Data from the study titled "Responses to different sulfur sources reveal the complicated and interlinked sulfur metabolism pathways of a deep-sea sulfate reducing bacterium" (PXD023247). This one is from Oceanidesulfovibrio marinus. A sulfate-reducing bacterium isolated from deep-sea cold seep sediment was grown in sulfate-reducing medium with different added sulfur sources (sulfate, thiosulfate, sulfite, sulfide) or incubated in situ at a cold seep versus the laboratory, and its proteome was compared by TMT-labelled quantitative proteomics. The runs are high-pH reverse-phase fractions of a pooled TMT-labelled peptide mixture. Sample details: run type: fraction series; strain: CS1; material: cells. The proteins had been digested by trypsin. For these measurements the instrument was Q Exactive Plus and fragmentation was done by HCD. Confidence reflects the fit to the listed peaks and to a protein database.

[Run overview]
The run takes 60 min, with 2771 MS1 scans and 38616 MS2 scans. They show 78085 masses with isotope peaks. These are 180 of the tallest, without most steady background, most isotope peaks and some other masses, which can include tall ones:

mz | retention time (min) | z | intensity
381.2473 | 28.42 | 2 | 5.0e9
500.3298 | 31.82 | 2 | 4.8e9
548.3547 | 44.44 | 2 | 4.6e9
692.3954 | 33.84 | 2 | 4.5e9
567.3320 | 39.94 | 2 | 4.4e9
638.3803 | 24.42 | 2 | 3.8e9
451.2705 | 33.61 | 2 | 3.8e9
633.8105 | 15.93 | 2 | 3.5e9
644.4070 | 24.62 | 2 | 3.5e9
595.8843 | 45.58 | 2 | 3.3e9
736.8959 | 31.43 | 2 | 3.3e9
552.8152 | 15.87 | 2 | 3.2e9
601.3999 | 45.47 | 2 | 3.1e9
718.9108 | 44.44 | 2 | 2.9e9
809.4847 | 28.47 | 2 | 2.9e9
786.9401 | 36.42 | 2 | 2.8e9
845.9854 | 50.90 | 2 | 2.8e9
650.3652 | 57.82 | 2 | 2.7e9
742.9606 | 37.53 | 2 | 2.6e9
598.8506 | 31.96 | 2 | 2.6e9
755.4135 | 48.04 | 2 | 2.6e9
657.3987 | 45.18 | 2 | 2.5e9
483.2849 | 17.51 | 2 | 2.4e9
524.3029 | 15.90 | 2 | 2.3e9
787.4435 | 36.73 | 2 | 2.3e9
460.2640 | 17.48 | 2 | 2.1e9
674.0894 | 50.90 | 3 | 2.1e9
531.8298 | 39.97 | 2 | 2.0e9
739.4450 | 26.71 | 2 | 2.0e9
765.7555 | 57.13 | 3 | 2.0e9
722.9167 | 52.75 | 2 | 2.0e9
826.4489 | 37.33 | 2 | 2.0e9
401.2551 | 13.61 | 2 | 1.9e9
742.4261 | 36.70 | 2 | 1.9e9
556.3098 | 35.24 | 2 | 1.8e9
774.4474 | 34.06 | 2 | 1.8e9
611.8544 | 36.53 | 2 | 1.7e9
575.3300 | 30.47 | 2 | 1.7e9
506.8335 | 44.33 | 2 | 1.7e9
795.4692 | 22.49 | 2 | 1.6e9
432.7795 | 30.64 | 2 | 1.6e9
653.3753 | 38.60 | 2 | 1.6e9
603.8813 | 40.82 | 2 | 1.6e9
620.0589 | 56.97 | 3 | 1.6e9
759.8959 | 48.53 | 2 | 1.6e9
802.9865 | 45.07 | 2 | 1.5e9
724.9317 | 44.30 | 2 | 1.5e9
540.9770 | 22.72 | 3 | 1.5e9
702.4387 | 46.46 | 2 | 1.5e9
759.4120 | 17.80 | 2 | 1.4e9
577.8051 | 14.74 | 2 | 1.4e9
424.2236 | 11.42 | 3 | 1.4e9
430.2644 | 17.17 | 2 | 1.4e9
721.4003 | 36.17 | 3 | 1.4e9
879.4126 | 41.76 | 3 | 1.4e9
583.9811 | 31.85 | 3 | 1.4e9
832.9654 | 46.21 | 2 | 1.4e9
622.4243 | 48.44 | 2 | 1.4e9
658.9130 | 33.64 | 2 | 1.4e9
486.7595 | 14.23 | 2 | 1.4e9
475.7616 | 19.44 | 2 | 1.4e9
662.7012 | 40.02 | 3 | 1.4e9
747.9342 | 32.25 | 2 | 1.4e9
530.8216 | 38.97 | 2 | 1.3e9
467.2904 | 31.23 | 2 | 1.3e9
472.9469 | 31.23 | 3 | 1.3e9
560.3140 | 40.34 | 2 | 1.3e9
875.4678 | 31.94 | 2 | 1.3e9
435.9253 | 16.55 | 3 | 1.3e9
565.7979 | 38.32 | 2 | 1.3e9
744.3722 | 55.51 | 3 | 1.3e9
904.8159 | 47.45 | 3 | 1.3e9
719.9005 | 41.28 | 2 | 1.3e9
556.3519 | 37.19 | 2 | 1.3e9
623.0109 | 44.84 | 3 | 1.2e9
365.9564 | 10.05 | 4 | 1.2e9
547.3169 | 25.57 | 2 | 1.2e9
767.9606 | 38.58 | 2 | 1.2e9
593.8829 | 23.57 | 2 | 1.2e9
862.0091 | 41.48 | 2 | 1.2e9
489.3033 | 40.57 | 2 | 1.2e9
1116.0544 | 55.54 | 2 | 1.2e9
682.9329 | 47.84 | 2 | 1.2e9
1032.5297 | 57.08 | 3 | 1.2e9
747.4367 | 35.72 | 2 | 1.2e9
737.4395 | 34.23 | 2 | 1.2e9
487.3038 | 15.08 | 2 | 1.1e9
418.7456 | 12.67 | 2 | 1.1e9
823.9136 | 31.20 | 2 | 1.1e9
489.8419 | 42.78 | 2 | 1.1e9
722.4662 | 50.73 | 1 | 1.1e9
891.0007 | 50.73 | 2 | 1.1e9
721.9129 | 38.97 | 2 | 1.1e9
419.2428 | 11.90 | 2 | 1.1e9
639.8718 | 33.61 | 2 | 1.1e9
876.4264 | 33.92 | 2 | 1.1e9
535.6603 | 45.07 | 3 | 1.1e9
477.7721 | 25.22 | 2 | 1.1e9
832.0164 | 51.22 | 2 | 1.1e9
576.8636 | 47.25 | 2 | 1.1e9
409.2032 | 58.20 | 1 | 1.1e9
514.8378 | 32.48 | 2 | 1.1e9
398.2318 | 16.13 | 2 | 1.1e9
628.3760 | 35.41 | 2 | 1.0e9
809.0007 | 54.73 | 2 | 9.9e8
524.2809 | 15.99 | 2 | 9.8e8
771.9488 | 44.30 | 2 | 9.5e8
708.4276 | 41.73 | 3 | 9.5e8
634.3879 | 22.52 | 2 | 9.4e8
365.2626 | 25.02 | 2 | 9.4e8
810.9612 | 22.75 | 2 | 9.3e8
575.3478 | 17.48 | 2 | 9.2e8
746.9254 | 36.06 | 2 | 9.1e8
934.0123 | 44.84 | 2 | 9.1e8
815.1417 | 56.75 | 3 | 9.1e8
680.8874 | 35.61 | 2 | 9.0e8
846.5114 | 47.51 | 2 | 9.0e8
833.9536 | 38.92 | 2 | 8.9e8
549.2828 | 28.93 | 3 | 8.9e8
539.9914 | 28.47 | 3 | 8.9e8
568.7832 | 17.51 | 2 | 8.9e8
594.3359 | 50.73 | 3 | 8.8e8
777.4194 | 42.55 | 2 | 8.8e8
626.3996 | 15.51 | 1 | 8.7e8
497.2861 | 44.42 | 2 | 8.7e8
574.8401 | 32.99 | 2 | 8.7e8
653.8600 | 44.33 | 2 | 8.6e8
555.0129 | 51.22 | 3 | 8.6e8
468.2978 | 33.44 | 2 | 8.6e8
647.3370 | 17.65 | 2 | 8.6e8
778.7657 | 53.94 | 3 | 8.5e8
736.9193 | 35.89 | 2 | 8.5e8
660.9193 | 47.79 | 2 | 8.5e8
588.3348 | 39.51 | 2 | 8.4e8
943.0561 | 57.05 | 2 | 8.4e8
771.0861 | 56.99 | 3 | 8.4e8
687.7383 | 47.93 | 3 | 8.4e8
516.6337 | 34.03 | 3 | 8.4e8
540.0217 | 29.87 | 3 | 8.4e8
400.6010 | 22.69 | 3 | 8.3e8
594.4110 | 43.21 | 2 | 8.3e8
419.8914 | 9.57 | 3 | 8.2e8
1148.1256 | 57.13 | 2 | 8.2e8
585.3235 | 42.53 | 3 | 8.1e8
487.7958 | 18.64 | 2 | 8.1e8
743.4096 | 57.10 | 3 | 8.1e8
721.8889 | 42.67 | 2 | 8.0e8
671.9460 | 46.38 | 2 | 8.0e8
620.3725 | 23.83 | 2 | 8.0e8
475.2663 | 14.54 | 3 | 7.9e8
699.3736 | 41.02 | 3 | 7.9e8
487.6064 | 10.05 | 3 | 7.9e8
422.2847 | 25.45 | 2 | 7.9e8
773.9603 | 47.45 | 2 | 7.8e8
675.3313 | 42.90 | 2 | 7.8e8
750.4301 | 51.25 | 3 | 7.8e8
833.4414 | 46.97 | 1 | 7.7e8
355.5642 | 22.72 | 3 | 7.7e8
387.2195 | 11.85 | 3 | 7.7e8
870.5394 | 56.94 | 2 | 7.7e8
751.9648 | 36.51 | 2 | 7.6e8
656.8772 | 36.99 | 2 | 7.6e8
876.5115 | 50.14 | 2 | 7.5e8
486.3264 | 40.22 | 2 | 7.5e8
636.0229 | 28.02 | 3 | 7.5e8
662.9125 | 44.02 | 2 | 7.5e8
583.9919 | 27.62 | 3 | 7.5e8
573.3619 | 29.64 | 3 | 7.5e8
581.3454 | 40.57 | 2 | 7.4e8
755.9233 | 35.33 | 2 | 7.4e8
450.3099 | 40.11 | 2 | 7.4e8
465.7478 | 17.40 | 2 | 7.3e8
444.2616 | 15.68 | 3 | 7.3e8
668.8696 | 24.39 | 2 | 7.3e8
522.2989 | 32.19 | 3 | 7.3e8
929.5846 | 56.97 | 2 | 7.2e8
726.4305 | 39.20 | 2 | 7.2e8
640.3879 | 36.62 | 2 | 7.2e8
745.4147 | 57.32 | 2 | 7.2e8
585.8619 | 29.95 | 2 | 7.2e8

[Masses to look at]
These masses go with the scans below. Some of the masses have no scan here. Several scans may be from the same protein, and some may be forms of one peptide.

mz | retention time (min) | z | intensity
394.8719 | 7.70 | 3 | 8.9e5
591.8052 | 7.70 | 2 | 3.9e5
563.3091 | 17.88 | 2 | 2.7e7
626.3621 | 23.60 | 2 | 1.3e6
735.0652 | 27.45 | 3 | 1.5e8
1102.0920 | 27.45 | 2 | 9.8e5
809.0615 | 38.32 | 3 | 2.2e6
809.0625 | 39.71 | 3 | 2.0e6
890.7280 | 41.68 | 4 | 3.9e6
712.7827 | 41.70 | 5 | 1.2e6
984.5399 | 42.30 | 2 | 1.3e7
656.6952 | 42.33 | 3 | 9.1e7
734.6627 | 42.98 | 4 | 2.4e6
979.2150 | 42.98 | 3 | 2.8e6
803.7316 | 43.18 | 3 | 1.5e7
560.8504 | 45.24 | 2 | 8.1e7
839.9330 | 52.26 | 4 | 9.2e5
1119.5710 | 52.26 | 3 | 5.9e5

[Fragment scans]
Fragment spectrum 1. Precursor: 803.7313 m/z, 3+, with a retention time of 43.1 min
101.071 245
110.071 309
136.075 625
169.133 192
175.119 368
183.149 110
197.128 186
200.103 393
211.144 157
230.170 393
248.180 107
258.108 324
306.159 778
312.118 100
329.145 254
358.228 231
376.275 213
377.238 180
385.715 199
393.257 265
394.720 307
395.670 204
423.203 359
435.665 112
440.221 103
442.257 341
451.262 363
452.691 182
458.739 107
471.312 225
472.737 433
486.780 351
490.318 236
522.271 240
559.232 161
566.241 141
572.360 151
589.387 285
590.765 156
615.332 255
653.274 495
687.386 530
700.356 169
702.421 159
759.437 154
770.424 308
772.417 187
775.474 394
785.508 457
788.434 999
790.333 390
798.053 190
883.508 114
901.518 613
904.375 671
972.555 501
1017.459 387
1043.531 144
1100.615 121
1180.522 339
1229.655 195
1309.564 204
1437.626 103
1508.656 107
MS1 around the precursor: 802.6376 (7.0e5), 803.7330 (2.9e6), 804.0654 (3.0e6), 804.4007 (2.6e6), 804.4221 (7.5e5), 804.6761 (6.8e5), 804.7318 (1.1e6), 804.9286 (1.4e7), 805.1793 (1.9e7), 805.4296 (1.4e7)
Putative peptide: (tmt)-QITDTIAQEYINHSMEMR
P(correct): 0.99
Source protein: Polysaccharide biosynthesis tyrosine autokinase (E8L03_20185, A0ABX6NK86)
Peak labels: 175.119 is y1 +R; 306.159 is y2 +M; 566.241 is y4 +ME; 653.274 is y5 +S; 790.333 is y6 +H; 395.670 is y6 2+; 904.375 is y7 +N; 452.691 is y7 2+; 1017.459 is y8 +I; 1180.522 is y9 +Y; 590.765 is y9 2+; 1309.564 is y10 +E; 1437.626 is y11 +Q; 1508.656 is y12 +A; 358.228 is b1 +(tmt)-Q; 471.312 is b2 +I; 572.360 is b3 +T; 687.386 is b4 +D; 788.434 is b5 +T; 901.518 is b6 +I; 972.555 is b7 +A; 1100.615 is b8 +Q; 1229.655 is b9 +E; 770.424 is b5-H2O; 883.508 is b6-H2O; 798.053 is precursor-NH3 3+; 200.103 is int AQ; 258.108 is int QE; 329.145 is int AQE; 101.071 is Imm-Q; 110.071 is Imm-H; 136.075 is Imm-Y; 230.170 is whole tag

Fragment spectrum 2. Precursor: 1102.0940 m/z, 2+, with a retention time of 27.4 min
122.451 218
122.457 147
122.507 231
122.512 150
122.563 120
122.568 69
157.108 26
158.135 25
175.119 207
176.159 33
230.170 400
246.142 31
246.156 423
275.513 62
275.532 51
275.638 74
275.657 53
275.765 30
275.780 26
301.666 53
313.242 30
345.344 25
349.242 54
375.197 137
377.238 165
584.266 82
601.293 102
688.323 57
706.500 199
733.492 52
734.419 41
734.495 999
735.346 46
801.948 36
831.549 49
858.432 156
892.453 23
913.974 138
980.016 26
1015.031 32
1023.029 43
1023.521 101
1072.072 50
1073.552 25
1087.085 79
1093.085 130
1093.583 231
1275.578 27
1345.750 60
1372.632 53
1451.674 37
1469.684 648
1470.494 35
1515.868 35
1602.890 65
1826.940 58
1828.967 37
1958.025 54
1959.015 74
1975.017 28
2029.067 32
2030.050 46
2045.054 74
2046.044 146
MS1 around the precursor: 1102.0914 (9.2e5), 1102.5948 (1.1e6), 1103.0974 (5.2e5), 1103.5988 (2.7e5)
Putative peptide: (tmt)-FK(tmt)PPSSGGEGLSPEEAR
P(correct): 0.99
Source protein: Polysaccharide biosynthesis tyrosine autokinase (E8L03_20185, A0ABX6NK86)
Peak labels: 175.119 is y1 +R; 246.156 is y2 +A; 375.197 is y3 +E; 601.293 is y5 +PE; 688.323 is y6 +S; 858.432 is y8 +GL; 1275.578 is y13; 1372.632 is y14 +P; 1469.684 is y15 +P; 735.346 is y15 2+; 1826.940 is y16 +K(tmt); 913.974 is y16 2+; 377.238 is b1 +(tmt)-F; 734.495 is b2 +K(tmt); 831.549 is b3 +P; 1345.750 is b9; 1515.868 is b11 +GL; 1602.890 is b12 +S; 801.948 is b12 2+; 1828.967 is b14 +PE; 1958.025 is b15 +E; 2029.067 is b16 +A; 1015.031 is b16 2+; 157.108 is y1-H2O; 584.266 is y5-NH3; 1451.674 is y15-H2O; 349.242 is a1; 706.500 is a2; 1093.085 is precursor-H2O 2+; 1093.583 is precursor-NH3 2+; 230.170 is whole tag; 1959.015 is b15 13C

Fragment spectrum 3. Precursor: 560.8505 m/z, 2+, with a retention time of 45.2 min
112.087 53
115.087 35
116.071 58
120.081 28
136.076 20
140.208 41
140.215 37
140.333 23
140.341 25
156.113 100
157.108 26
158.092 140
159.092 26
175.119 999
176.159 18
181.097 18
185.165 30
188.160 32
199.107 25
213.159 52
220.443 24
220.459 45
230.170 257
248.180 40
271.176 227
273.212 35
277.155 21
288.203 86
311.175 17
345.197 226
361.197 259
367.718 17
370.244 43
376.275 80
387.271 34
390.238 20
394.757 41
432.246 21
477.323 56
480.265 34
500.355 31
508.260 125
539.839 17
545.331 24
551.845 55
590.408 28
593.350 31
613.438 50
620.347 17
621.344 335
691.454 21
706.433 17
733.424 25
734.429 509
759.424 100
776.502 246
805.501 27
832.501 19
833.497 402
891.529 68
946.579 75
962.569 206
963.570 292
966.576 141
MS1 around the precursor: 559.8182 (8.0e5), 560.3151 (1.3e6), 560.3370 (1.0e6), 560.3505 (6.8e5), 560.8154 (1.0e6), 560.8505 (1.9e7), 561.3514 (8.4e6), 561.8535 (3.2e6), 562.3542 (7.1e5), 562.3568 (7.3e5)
Putative peptide: (tmt)-DYLLVLR
P(correct): 0.99
Source protein: Polysaccharide biosynthesis tyrosine autokinase (E8L03_20185, A0ABX6NK86)
Peak labels: 175.119 is y1 +R; 288.203 is y2 +L; 387.271 is y3 +V; 500.355 is y4 +L; 613.438 is y5 +L; 776.502 is y6 +Y; 345.197 is b1 +(tmt)-D; 508.260 is b2 +Y; 621.344 is b3 +L; 734.429 is b4 +L; 833.497 is b5 +V; 946.579 is b6 +L; 157.108 is y1-H2O; 158.092 is y1-NH3; 271.176 is y2-NH3; 370.244 is y3-NH3; 480.265 is a2; 593.350 is a3; 706.433 is a4; 805.501 is a5; 551.845 is precursor-H2O 2+; 185.165 is int LV-CO; 213.159 is int LV; 277.155 is int YL; 390.238 is int YLL; 112.087 is Imm-R-NH3; 136.076 is Imm-Y; 230.170 is whole tag

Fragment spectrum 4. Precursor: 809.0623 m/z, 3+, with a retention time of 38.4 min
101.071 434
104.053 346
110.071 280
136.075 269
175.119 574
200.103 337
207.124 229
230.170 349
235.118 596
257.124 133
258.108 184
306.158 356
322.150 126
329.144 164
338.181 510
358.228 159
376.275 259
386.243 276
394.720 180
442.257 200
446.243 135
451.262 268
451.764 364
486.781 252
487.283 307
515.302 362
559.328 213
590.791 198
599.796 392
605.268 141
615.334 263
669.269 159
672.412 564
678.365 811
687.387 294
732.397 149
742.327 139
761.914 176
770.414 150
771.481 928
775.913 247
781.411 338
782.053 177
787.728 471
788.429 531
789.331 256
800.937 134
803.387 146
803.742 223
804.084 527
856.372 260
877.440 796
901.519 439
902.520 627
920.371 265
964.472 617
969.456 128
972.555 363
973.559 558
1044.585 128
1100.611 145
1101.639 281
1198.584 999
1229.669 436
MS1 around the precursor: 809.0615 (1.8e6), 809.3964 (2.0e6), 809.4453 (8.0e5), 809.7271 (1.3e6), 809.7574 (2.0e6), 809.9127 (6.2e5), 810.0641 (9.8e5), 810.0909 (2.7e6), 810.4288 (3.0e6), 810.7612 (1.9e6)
Relative to scan 1, this peptide measures about 15.99 Da heavier. Shared peaks include that scan's b1, b4, b5, b6, b7, b8, y1 and y2. Moved by the same mass: scan 1's y5 to 669.269, y7 to 920.371.
Putative peptide: (tmt)-QITDTIAQEYINHSM(ox)EMR
P(correct): 0.80
Next best: (tmt)-QITDTIAQEYINHSMEM(ox)R (0.15)
The peaks do not settle the modification site.
Source protein: Polysaccharide biosynthesis tyrosine autokinase (E8L03_20185, A0ABX6NK86)
Peak labels (top candidate): 175.119 is y1 +R; 306.158 is y2 +M; 669.269 is y5 +SM(ox)E; 920.371 is y7 +NH; 358.228 is b1 +(tmt)-Q; 687.387 is b4 +ITD; 788.429 is b5 +T; 901.519 is b6 +I; 972.555 is b7 +A; 1100.611 is b8 +Q; 605.268 is y5-CH4SO; 742.327 is y6-CH4SO; 856.372 is y7-CH4SO; 969.456 is y8-CH4SO; 787.728 is precursor-CH4SO 3+; 803.387 is precursor-NH3 3+; 329.144 is int AQE; 101.071 is Imm-Q; 104.053 is Imm-M; 110.071 is Imm-H; 136.075 is Imm-Y; 230.170 is whole tag
Probable second peptide in the scan: (tmt)-SELIVMAQQPHSPIAEEYR (3+, m/z 809.76): 338.181 is y2; 446.243 is b2; 559.328 is b3; 672.412 is b4; 771.481 is b5; 877.440 is y7; 902.520 is b6; 964.472 is y8; 973.559 is b7; 1198.584 is y10; 1229.669 is b9

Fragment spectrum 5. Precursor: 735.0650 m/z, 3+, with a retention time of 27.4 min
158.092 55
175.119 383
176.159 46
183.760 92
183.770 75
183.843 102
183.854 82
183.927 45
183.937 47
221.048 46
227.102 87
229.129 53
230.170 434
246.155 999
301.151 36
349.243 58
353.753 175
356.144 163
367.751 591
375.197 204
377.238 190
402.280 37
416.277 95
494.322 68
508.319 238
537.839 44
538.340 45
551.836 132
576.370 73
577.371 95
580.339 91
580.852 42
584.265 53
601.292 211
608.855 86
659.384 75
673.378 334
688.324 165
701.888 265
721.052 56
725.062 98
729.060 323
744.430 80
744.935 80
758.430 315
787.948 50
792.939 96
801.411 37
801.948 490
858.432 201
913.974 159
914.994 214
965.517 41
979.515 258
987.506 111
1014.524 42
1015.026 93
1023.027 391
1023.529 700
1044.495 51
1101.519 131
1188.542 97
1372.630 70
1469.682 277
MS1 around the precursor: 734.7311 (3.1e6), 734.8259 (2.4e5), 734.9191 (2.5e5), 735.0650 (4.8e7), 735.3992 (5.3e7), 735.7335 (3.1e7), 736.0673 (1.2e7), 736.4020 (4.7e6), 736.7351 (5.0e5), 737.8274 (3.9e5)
The same neutral mass as scan 2, at another charge and at about the same time. The peaks in common include scan 2's y2, y3, y5, y6, y8, y14, y15 and y16 2+.
Putative peptide: (tmt)-FK(tmt)PPSSGGEGLSPEEAR
P(correct): 0.99
Source protein: Polysaccharide biosynthesis tyrosine autokinase (E8L03_20185, A0ABX6NK86)
Peak labels: 175.119 is y1 +R; 246.155 is y2 +A; 375.197 is y3 +E; 601.292 is y5 +PE; 301.151 is y5 2+; 688.324 is y6 +S; 801.411 is y7 +L; 858.432 is y8 +G; 1044.495 is y10 +GE; 1101.519 is y11 +G; 1188.542 is y12 +S; 1372.630 is y14 +PS; 1469.682 is y15 +P; 913.974 is y16 2+ +K(tmt); 377.238 is b1 +(tmt)-F; 367.751 is b2 2+ +K(tmt); 416.277 is b3 2+ +P; 508.319 is b5 2+ +PS; 551.836 is b6 2+ +S; 608.855 is b8 2+ +GG; 673.378 is b9 2+ +E; 701.888 is b10 2+ +G; 758.430 is b11 2+ +L; 801.948 is b12 2+ +S; 914.994 is b14 2+ +PE; 979.515 is b15 2+ +E; 1015.026 is b16 2+ +A; 158.092 is y1-NH3; 229.129 is y2-NH3; 584.265 is y5-NH3; 792.939 is b12-H2O 2+; 349.243 is a1; 729.060 is precursor-H2O 3+; 227.102 is int PE; 356.144 is int PEE; 230.170 is whole tag

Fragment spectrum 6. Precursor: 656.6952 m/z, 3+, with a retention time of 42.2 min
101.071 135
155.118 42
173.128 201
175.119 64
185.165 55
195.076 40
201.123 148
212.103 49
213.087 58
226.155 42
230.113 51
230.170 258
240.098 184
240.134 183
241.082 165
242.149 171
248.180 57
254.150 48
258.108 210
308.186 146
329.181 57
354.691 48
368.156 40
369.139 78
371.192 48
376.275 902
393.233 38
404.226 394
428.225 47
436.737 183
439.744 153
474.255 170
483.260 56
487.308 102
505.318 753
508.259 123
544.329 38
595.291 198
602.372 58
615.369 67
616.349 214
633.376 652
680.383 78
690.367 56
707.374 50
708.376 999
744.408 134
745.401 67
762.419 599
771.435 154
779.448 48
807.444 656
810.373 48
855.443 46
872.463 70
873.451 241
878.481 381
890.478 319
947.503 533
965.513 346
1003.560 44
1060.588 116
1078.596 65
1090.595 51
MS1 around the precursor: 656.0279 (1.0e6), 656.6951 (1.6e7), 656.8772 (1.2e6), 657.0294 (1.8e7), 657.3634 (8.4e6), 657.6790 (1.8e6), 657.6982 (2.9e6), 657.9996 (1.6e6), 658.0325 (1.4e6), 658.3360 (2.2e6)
Putative peptide: (tmt)-YDSLVASLQEQEK(tmt)
P(correct): 0.99
Source protein: Polysaccharide biosynthesis tyrosine autokinase (E8L03_20185, A0ABX6NK86)
Peak labels: 376.275 is y1 +K(tmt); 505.318 is y2 +E; 633.376 is y3 +Q; 762.419 is y4 +E; 890.478 is y5 +Q; 1003.560 is y6 +L; 1090.595 is y7 +S; 393.233 is b1 +(tmt)-Y; 508.259 is b2 +D; 595.291 is b3 +S; 708.376 is b4 +L; 807.444 is b5 +V; 878.481 is b6 +A; 965.513 is b7 +S; 1078.596 is b8 +L; 487.308 is y2-H2O; 615.369 is y3-H2O; 616.349 is y3-NH3; 308.186 is y3-H2O 2+; 744.408 is y4-H2O; 872.463 is y5-H2O; 873.451 is y5-NH3; 436.737 is y5-H2O 2+; 690.367 is b4-H2O; 947.503 is b7-H2O; 1060.588 is b8-H2O; 680.383 is a4; 779.448 is a5; 173.128 is int SL-CO; 201.123 is int SL; 230.113 is int QE-CO; 240.098 is int QE-H2O; 242.149 is int LQ; 258.108 is int QE; 329.181 is int SLQ; 371.192 is int LQE; 101.071 is Imm-Q; 230.170 is whole tag

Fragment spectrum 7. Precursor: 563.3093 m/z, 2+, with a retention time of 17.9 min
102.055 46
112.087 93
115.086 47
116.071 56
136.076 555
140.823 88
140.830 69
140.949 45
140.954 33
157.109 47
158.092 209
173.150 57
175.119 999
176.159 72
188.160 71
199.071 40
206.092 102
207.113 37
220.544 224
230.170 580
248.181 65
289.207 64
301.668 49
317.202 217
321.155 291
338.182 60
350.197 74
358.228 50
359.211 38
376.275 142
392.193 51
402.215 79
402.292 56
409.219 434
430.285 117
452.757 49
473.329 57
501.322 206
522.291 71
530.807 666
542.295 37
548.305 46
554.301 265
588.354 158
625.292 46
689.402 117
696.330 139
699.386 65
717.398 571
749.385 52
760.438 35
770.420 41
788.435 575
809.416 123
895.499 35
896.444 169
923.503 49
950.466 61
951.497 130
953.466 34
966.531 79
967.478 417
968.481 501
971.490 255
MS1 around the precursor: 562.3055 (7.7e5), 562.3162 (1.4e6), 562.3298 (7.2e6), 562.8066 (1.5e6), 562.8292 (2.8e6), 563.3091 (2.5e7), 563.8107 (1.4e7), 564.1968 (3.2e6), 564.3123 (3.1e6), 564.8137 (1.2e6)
Putative peptide: (tmt)-SLASEAYR
P(correct): 0.99
Source protein: Polysaccharide biosynthesis tyrosine autokinase (E8L03_20185, A0ABX6NK86)
Peak labels: 175.119 is y1 +R; 338.182 is y2 +Y; 409.219 is y3 +A; 625.292 is y5 +SE; 696.330 is y6 +A; 809.416 is y7 +L; 317.202 is b1 +(tmt)-S; 430.285 is b2 +L; 501.322 is b3 +A; 588.354 is b4 +S; 717.398 is b5 +E; 788.435 is b6 +A; 951.497 is b7 +Y; 157.109 is y1-H2O; 158.092 is y1-NH3; 321.155 is y2-NH3; 392.193 is y3-NH3; 699.386 is b5-H2O; 770.420 is b6-H2O; 289.207 is a1; 402.292 is a2; 473.329 is a3; 689.402 is a5; 760.438 is a6; 923.503 is a7; 554.301 is precursor-H2O 2+; 102.055 is Imm-E; 112.087 is Imm-R-NH3; 136.076 is Imm-Y; 230.170 is whole tag

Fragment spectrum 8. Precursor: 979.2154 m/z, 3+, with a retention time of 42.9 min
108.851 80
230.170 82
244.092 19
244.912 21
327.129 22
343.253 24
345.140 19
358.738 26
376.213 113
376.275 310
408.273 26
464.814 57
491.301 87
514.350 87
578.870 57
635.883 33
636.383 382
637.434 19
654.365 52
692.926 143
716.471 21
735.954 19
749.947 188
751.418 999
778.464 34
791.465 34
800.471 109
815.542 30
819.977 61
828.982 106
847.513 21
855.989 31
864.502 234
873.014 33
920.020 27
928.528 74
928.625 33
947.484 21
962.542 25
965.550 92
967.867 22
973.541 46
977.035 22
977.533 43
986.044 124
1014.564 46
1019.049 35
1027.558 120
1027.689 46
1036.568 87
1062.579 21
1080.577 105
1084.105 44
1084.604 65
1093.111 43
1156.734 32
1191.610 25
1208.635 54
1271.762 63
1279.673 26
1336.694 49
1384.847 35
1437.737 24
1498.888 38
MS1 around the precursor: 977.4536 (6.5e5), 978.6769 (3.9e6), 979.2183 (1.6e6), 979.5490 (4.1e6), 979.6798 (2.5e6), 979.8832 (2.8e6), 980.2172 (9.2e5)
Putative peptide: (tmt)-K(tmt)EVLVEDLNTGAQDTLPYDK(tmt)
P(correct): 0.99
Source protein: Pyridine nucleotide-disulfide oxidoreductase (E8L03_12370, A0ABX6NGD9)
Peak labels: 376.275 is y1 +K(tmt); 491.301 is y2 +D; 654.365 is y3 +Y; 751.418 is y4 +P; 376.213 is y4 2+; 864.502 is y5 +L; 965.550 is y6 +T; 1080.577 is y7 +D; 1208.635 is y8 +Q; 1279.673 is y9 +A; 1336.694 is y10 +G; 1437.737 is y11 +T; 716.471 is b2 +(tmt)-K(tmt)E; 358.738 is b2 2+; 815.542 is b3 +V; 408.273 is b3 2+; 928.625 is b4 +L; 464.814 is b4 2+; 1027.689 is b5 +V; 514.350 is b5 2+; 1156.734 is b6 +E; 578.870 is b6 2+; 1271.762 is b7 +D; 636.383 is b7 2+; 1384.847 is b8 +L; 692.926 is b8 2+; 1498.888 is b9 +N; 749.947 is b9 2+; 800.471 is b10 2+ +T; 828.982 is b11 2+ +G; 928.528 is b13 2+ +AQ; 986.044 is b14 2+ +D; 1036.568 is b15 2+ +T; 1093.111 is b16 2+ +L; 1191.610 is y8-NH3; 791.465 is b10-H2O 2+; 819.977 is b11-H2O 2+; 855.989 is b12-NH3 2+; 920.020 is b13-NH3 2+; 977.035 is b14-H2O 2+; 977.533 is b14-NH3 2+; 1027.558 is b15-H2O 2+; 1084.105 is b16-H2O 2+; 1084.604 is b16-NH3 2+; 973.541 is precursor-NH3 3+; 244.092 is int QD; 327.129 is int QDT-H2O; 345.140 is int QDT; 230.170 is whole tag

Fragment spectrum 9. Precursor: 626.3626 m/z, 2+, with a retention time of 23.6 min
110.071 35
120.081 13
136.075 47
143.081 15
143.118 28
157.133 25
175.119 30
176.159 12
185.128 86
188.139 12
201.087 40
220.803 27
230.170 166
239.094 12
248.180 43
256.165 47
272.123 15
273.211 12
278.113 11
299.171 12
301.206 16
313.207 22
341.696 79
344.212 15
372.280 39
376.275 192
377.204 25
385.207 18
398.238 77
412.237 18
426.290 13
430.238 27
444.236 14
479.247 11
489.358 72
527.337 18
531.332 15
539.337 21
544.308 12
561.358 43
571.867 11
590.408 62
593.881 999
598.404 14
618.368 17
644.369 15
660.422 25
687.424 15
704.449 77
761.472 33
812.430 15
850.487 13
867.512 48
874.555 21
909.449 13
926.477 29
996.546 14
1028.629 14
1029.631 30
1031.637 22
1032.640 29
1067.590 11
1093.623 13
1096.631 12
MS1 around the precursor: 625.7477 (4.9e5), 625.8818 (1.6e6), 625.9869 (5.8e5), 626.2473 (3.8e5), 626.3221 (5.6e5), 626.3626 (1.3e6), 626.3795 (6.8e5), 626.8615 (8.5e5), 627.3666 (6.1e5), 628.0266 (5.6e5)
Putative peptide: LAAEYNTLK(tmt)
P(correct): 0.99
Source protein: Polysaccharide biosynthesis tyrosine autokinase (E8L03_20185, A0ABX6NK86)
Peak labels: 376.275 is y1 +K(tmt); 489.358 is y2 +L; 590.408 is y3 +T; 704.449 is y4 +N; 867.512 is y5 +Y; 996.546 is y6 +E; 1067.590 is y7 +A; 185.128 is b2 +LA; 256.165 is b3 +A; 385.207 is b4 +E; 687.424 is y4-NH3; 344.212 is y4-NH3 2+; 850.487 is y5-NH3; 157.133 is a2; 272.123 is int AAE; 136.075 is Imm-Y; 230.170 is whole tag

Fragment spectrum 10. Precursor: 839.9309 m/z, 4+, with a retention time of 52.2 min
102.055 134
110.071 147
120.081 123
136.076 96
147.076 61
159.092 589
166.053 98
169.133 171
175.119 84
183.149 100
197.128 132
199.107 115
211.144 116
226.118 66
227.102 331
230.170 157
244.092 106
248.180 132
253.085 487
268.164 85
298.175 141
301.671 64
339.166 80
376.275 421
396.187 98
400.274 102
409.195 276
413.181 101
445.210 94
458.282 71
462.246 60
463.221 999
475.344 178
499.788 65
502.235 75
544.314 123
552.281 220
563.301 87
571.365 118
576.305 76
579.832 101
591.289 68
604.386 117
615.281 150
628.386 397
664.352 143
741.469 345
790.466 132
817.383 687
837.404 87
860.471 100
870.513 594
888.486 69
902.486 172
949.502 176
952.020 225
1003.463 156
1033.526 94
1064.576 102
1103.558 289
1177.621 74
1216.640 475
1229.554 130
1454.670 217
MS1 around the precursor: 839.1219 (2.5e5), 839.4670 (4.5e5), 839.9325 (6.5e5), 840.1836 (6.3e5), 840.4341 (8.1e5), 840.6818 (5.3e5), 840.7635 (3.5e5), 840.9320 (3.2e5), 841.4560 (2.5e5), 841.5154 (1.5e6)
Putative peptide: (tmt)-EVLGIEPVAC(cam)IQAGHVPGAPEWPEETWR
P(correct): 0.90
Source protein: tRNA pseudouridine synthase A (truA, A0A6P1ZJW7)
Peak labels: 175.119 is y1 +R; 462.246 is y3 +TW; 591.289 is y4 +E; 817.383 is y6 +PE; 409.195 is y6 2+; 1003.463 is y7 +W; 502.235 is y7 2+; 1229.554 is y9 +PE; 615.281 is y9 2+; 1454.670 is y12 +PGA; 458.282 is b2 +(tmt)-EV; 571.365 is b3 +L; 628.386 is b4 +G; 741.469 is b5 +I; 870.513 is b6 +E; 902.486 is b15 2+; 952.020 is b16 2+ +V; 1064.576 is b19 2+ +PGA; 1177.621 is b21 2+ +PE; 169.133 is int PV-CO; 197.128 is int PV; 199.107 is int EP-CO; 226.118 is int PGA; 227.102 is int EP; 268.164 is int PVA; 413.181 is int PEW; 102.055 is Imm-E; 110.071 is Imm-H; 159.092 is Imm-W; 230.170 is whole tag

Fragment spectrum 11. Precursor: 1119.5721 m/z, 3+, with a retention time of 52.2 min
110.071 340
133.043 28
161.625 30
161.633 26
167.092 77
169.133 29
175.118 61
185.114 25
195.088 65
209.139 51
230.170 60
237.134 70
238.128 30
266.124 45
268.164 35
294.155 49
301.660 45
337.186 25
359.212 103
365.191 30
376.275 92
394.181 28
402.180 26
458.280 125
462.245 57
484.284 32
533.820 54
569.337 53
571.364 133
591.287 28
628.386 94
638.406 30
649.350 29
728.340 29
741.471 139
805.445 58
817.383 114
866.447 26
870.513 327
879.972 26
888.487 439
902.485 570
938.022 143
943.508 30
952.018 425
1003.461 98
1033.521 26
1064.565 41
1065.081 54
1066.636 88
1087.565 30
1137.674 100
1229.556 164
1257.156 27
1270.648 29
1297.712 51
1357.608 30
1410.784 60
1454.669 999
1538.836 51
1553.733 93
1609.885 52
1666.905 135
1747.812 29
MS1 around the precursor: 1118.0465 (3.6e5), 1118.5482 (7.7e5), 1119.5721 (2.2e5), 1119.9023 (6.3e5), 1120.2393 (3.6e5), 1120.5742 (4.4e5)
Same neutral mass as scan 10, at another charge and at about the same time. Shared peaks include that scan's b19 2+, y1, y3, y4, y6, y7, y9 and y12.
Putative peptide: (tmt)-EVLGIEPVAC(cam)IQAGHVPGAPEWPEETWR
P(correct): 0.99
Source protein: tRNA pseudouridine synthase A (truA, A0A6P1ZJW7)
Peak labels: 175.118 is y1 +R; 462.245 is y3 +TW; 591.287 is y4 +E; 817.383 is y6 +PE; 1003.461 is y7 +W; 1229.556 is y9 +PE; 1357.608 is y11 +GA; 1454.669 is y12 +P; 1553.733 is y13 +V; 1747.812 is y15 +GH; 359.212 is b1 +(tmt)-E; 458.280 is b2 +V; 571.364 is b3 +L; 628.386 is b4 +G; 741.471 is b5 +I; 870.513 is b6 +E; 1066.636 is b8 +PV; 1137.674 is b9 +A; 1410.784 is b11 +C(cam)I; 1538.836 is b12 +Q; 1609.885 is b13 +A; 1666.905 is b14 +G; 902.485 is b15 2+ +H; 952.018 is b16 2+ +V; 1064.565 is b19 2+ +PGA; 1270.648 is b22 2+ +PEW; 943.508 is b16-NH3 2+; 167.092 is int GH-CO; 195.088 is int GH; 209.139 is int HV-CO; 237.134 is int HV; 266.124 is int AGH; 268.164 is int PVA; 294.155 is int GHV; 365.191 is int AGHV; 394.181 is int QAGH; 402.180 is int C(cam)IQ; 110.071 is Imm-H; 133.043 is Imm-C(cam); 230.170 is whole tag

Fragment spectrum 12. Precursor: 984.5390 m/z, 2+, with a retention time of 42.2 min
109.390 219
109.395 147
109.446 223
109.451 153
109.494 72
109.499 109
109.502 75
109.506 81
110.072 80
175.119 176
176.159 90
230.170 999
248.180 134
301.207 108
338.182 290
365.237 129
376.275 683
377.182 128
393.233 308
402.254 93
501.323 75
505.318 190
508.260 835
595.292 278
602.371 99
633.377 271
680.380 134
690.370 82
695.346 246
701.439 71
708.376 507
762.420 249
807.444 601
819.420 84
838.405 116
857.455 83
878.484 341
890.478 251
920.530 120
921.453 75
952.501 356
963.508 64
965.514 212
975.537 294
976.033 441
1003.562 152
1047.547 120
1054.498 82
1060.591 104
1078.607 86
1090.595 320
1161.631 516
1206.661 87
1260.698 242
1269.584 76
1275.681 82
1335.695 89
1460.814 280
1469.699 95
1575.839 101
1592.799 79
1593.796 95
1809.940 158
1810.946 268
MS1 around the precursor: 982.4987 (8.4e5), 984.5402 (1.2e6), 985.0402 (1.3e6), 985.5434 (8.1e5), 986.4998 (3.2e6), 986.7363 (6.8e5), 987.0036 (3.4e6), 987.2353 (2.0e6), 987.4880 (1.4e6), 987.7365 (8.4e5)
The same neutral mass as scan 6, in a different charge state and at about the same time. The peaks in common include scan 6's b8, y1, y2, y3, y4, y5, y6 and y7.
Putative peptide: (tmt)-YDSLVASLQEQEK(tmt)
P(correct): 0.99
Source protein: Polysaccharide biosynthesis tyrosine autokinase (E8L03_20185, A0ABX6NK86)
Peak labels: 376.275 is y1 +K(tmt); 505.318 is y2 +E; 633.377 is y3 +Q; 762.420 is y4 +E; 890.478 is y5 +Q; 1003.562 is y6 +L; 1090.595 is y7 +S; 1161.631 is y8 +A; 1260.698 is y9 +V; 1460.814 is y11 +SL; 1575.839 is y12 +D; 393.233 is b1 +(tmt)-Y; 508.260 is b2 +D; 595.292 is b3 +S; 708.376 is b4 +L; 807.444 is b5 +V; 878.484 is b6 +A; 965.514 is b7 +S; 1078.607 is b8 +L; 1206.661 is b9 +Q; 1335.695 is b10 +E; 1592.799 is b12 +QE; 690.370 is b4-H2O; 1060.591 is b8-H2O; 365.237 is a1; 680.380 is a4; 975.537 is precursor-H2O 2+; 976.033 is precursor-NH3 2+; 230.170 is whole tag; 1593.796 is b12 13C

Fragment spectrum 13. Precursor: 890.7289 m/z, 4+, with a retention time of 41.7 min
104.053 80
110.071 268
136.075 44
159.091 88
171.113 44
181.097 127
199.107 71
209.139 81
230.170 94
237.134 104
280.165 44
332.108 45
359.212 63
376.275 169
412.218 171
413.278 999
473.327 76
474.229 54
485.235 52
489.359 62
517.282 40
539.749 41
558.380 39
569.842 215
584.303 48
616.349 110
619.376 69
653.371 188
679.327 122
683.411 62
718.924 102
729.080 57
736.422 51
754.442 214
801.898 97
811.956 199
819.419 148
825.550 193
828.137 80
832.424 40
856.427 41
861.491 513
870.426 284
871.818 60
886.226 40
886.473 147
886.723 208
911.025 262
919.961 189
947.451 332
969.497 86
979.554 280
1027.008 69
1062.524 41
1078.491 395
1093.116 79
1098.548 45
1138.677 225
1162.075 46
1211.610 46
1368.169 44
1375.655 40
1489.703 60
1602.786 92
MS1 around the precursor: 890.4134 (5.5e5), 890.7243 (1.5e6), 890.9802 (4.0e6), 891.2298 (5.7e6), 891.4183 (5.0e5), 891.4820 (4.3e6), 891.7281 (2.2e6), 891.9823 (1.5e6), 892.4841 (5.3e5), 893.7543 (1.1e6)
Putative peptide: (tmt)-EASVSEDMPTVNIHVVDAAQVPTDPVRPK(tmt)
P(correct): 0.99
Source protein: Polysaccharide biosynthesis tyrosine autokinase (E8L03_20185, A0ABX6NK86)
Peak labels: 376.275 is y1 +K(tmt); 473.327 is y2 +P; 825.550 is y5 +PVR; 413.278 is y5 2+; 1138.677 is y8 +PTD; 569.842 is y8 2+; 619.376 is y9 2+ +V; 683.411 is y10 2+ +Q; 718.924 is y11 2+ +A; 754.442 is y12 2+ +A; 811.956 is y13 2+ +D; 861.491 is y14 2+ +V; 911.025 is y15 2+ +V; 979.554 is y16 2+ +H; 653.371 is y16 3+; 1093.116 is y18 2+ +NI; 729.080 is y18 3+; 828.137 is y21 3+ +PTV; 871.818 is y22 3+ +M; 359.212 is b1 +(tmt)-E; 517.282 is b3 +AS; 616.349 is b4 +V; 832.424 is b6 +SE; 947.451 is b7 +D; 1078.491 is b8 +M; 1375.655 is b11 +PTV; 1489.703 is b12 +N; 1602.786 is b13 +I; 870.426 is b14 2+ +H; 919.961 is b15 2+ +V; 969.497 is b16 2+ +V; 1027.008 is b17 2+ +D; 1062.524 is b18 2+ +A; 1162.075 is b20 2+ +AQ; 1211.610 is b21 2+ +V; 1368.169 is b24 2+ +PTD; 886.226 is precursor-H2O 4+; 886.473 is precursor-NH3 4+; 171.113 is int PT-CO; 181.097 is int PT-H2O; 199.107 is int PT; 209.139 is int HV-CO; 237.134 is int HV; 332.108 is int SED; 412.218 is int PTVN; 104.053 is Imm-M; 110.071 is Imm-H; 230.170 is whole tag; 886.723 is precursor-NH3 4+ 13C

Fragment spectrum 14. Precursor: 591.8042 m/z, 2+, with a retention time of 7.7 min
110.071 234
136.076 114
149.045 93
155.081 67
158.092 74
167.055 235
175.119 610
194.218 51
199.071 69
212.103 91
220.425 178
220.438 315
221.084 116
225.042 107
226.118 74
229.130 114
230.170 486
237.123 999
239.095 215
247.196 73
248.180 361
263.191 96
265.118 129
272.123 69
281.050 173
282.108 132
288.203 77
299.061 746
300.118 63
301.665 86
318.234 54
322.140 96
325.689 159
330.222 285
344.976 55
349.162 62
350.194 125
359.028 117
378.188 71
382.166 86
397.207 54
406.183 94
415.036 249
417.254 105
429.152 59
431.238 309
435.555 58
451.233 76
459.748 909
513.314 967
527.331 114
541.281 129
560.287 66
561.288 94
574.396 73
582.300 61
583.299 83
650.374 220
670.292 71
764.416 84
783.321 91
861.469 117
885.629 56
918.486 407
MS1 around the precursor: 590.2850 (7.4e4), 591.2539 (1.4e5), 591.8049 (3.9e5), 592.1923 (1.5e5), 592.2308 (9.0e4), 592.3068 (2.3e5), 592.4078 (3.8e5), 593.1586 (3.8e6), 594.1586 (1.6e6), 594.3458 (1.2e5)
Putative peptide: TYGPNHPQIR
P(correct): 0.99
Source protein: Polysaccharide biosynthesis tyrosine autokinase (E8L03_20185, A0ABX6NK86)
Peak labels: 175.119 is y1 +R; 288.203 is y2 +I; 513.314 is y4 +PQ; 650.374 is y5 +H; 325.689 is y5 2+; 764.416 is y6 +N; 861.469 is y7 +P; 431.238 is y7 2+; 918.486 is y8 +G; 459.748 is y8 2+; 541.281 is y9 2+ +Y; 265.118 is b2 +TY; 322.140 is b3 +G; 670.292 is b6 +PNH; 158.092 is y1-NH3; 451.233 is y8-NH3 2+; 237.123 is a2; 155.081 is int GP; 212.103 is int PN; 226.118 is int PQ; 349.162 is int PNH; 406.183 is int GPNH; 110.071 is Imm-H; 136.076 is Imm-Y

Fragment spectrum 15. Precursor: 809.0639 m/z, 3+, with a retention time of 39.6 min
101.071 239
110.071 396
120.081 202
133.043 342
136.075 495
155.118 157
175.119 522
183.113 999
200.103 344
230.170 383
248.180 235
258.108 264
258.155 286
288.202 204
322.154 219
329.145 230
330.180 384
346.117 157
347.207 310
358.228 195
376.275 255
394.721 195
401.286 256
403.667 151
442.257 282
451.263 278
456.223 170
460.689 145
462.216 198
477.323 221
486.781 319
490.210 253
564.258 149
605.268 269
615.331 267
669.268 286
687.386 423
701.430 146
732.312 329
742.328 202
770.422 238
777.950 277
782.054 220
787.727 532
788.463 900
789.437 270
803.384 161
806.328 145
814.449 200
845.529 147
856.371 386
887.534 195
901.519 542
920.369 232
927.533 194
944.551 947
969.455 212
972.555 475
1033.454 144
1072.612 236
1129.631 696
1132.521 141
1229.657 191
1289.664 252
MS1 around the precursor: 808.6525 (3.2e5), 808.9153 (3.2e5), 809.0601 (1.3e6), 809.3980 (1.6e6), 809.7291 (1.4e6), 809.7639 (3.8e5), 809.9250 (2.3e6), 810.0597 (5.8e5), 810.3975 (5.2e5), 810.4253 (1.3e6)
Relative to scan 1, this peptide measures about 16.00 Da heavier. Shared peaks include scan 1's b1, b4, b6, b7, b9 and y1. Shifted by that mass, divided by the ion's charge: that scan's y2 to 322.154, y5 to 669.268, y6 to 806.328, y6 2+ to 403.667, y7 to 920.369.
Putative peptide: (tmt)-QITDTIAQEYINHSMEM(ox)R
P(correct): 0.85
Next best: (tmt)-QITDTIAQEYINHSM(ox)EMR (0.10)
The peaks do not settle the modification site.
Source protein: Polysaccharide biosynthesis tyrosine autokinase (E8L03_20185, A0ABX6NK86)
Peak labels (top candidate): 175.119 is y1 +R; 322.154 is y2 +M(ox); 669.268 is y5 +SME; 806.328 is y6 +H; 403.667 is y6 2+; 920.369 is y7 +N; 460.689 is y7 2+; 1033.454 is y8 +I; 358.228 is b1 +(tmt)-Q; 687.386 is b4 +ITD; 901.519 is b6 +TI; 972.555 is b7 +A; 1229.657 is b9 +QE; 258.155 is y2-CH4SO; 605.268 is y5-CH4SO; 742.328 is y6-CH4SO; 856.371 is y7-CH4SO; 969.455 is y8-CH4SO; 1132.521 is y9-CH4SO; 770.422 is b5-H2O; 787.727 is precursor-CH4SO 3+; 803.384 is precursor-NH3 3+; 329.145 is int AQE; 101.071 is Imm-Q; 110.071 is Imm-H; 136.075 is Imm-Y; 230.170 is whole tag

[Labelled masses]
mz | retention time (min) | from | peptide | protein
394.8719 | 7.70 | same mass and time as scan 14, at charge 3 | TYGPNHPQIR | Polysaccharide biosynthesis tyrosine autokinase (A0ABX6NK86)
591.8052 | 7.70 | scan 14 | TYGPNHPQIR | Polysaccharide biosynthesis tyrosine autokinase (A0ABX6NK86)
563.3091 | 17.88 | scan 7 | (tmt)-SLASEAYR | Polysaccharide biosynthesis tyrosine autokinase (A0ABX6NK86)
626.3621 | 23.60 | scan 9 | LAAEYNTLK(tmt) | Polysaccharide biosynthesis tyrosine autokinase (A0ABX6NK86)
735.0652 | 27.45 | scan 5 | (tmt)-FK(tmt)PPSSGGEGLSPEEAR | Polysaccharide biosynthesis tyrosine autokinase (A0ABX6NK86)
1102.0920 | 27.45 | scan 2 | (tmt)-FK(tmt)PPSSGGEGLSPEEAR | Polysaccharide biosynthesis tyrosine autokinase (A0ABX6NK86)
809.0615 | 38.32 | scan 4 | (tmt)-QITDTIAQEYINHSM(ox)EMR (site uncertain) | Polysaccharide biosynthesis tyrosine autokinase (A0ABX6NK86)
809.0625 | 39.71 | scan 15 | (tmt)-QITDTIAQEYINHSMEM(ox)R (site uncertain) | Polysaccharide biosynthesis tyrosine autokinase (A0ABX6NK86)
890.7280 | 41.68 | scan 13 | (tmt)-EASVSEDMPTVNIHVVDAAQVPTDPVRPK(tmt) | Polysaccharide biosynthesis tyrosine autokinase (A0ABX6NK86)
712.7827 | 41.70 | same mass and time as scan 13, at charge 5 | (tmt)-EASVSEDMPTVNIHVVDAAQVPTDPVRPK(tmt) | Polysaccharide biosynthesis tyrosine autokinase (A0ABX6NK86)
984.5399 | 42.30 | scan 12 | (tmt)-YDSLVASLQEQEK(tmt) | Polysaccharide biosynthesis tyrosine autokinase (A0ABX6NK86)
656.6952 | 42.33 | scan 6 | (tmt)-YDSLVASLQEQEK(tmt) | Polysaccharide biosynthesis tyrosine autokinase (A0ABX6NK86)
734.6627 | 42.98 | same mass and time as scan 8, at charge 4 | (tmt)-K(tmt)EVLVEDLNTGAQDTLPYDK(tmt) | Pyridine nucleotide-disulfide oxidoreductase (A0ABX6NGD9)
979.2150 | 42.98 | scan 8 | (tmt)-K(tmt)EVLVEDLNTGAQDTLPYDK(tmt) | Pyridine nucleotide-disulfide oxidoreductase (A0ABX6NGD9)
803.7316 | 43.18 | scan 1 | (tmt)-QITDTIAQEYINHSMEMR | Polysaccharide biosynthesis tyrosine autokinase (A0ABX6NK86)
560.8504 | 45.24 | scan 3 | (tmt)-DYLLVLR | Polysaccharide biosynthesis tyrosine autokinase (A0ABX6NK86)
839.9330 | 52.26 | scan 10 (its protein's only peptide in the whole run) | (tmt)-EVLGIEPVAC(cam)IQAGHVPGAPEWPEETWR | truA (rests on one peptide)
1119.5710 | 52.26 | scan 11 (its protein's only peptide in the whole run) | (tmt)-EVLGIEPVAC(cam)IQAGHVPGAPEWPEETWR | truA (rests on one peptide)

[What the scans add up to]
- Scans 1, 2, 3, 4, 5, 6, 7, 9, 12, 13, 14 and 15: 8 peptides of Polysaccharide biosynthesis tyrosine autokinase (E8L03_20185, A0ABX6NK86). These scans cover residues 12-18, 137-153, 190-207, 327-336, 371-383, 391-399, 418-446 and 516-523 of its 750 residues.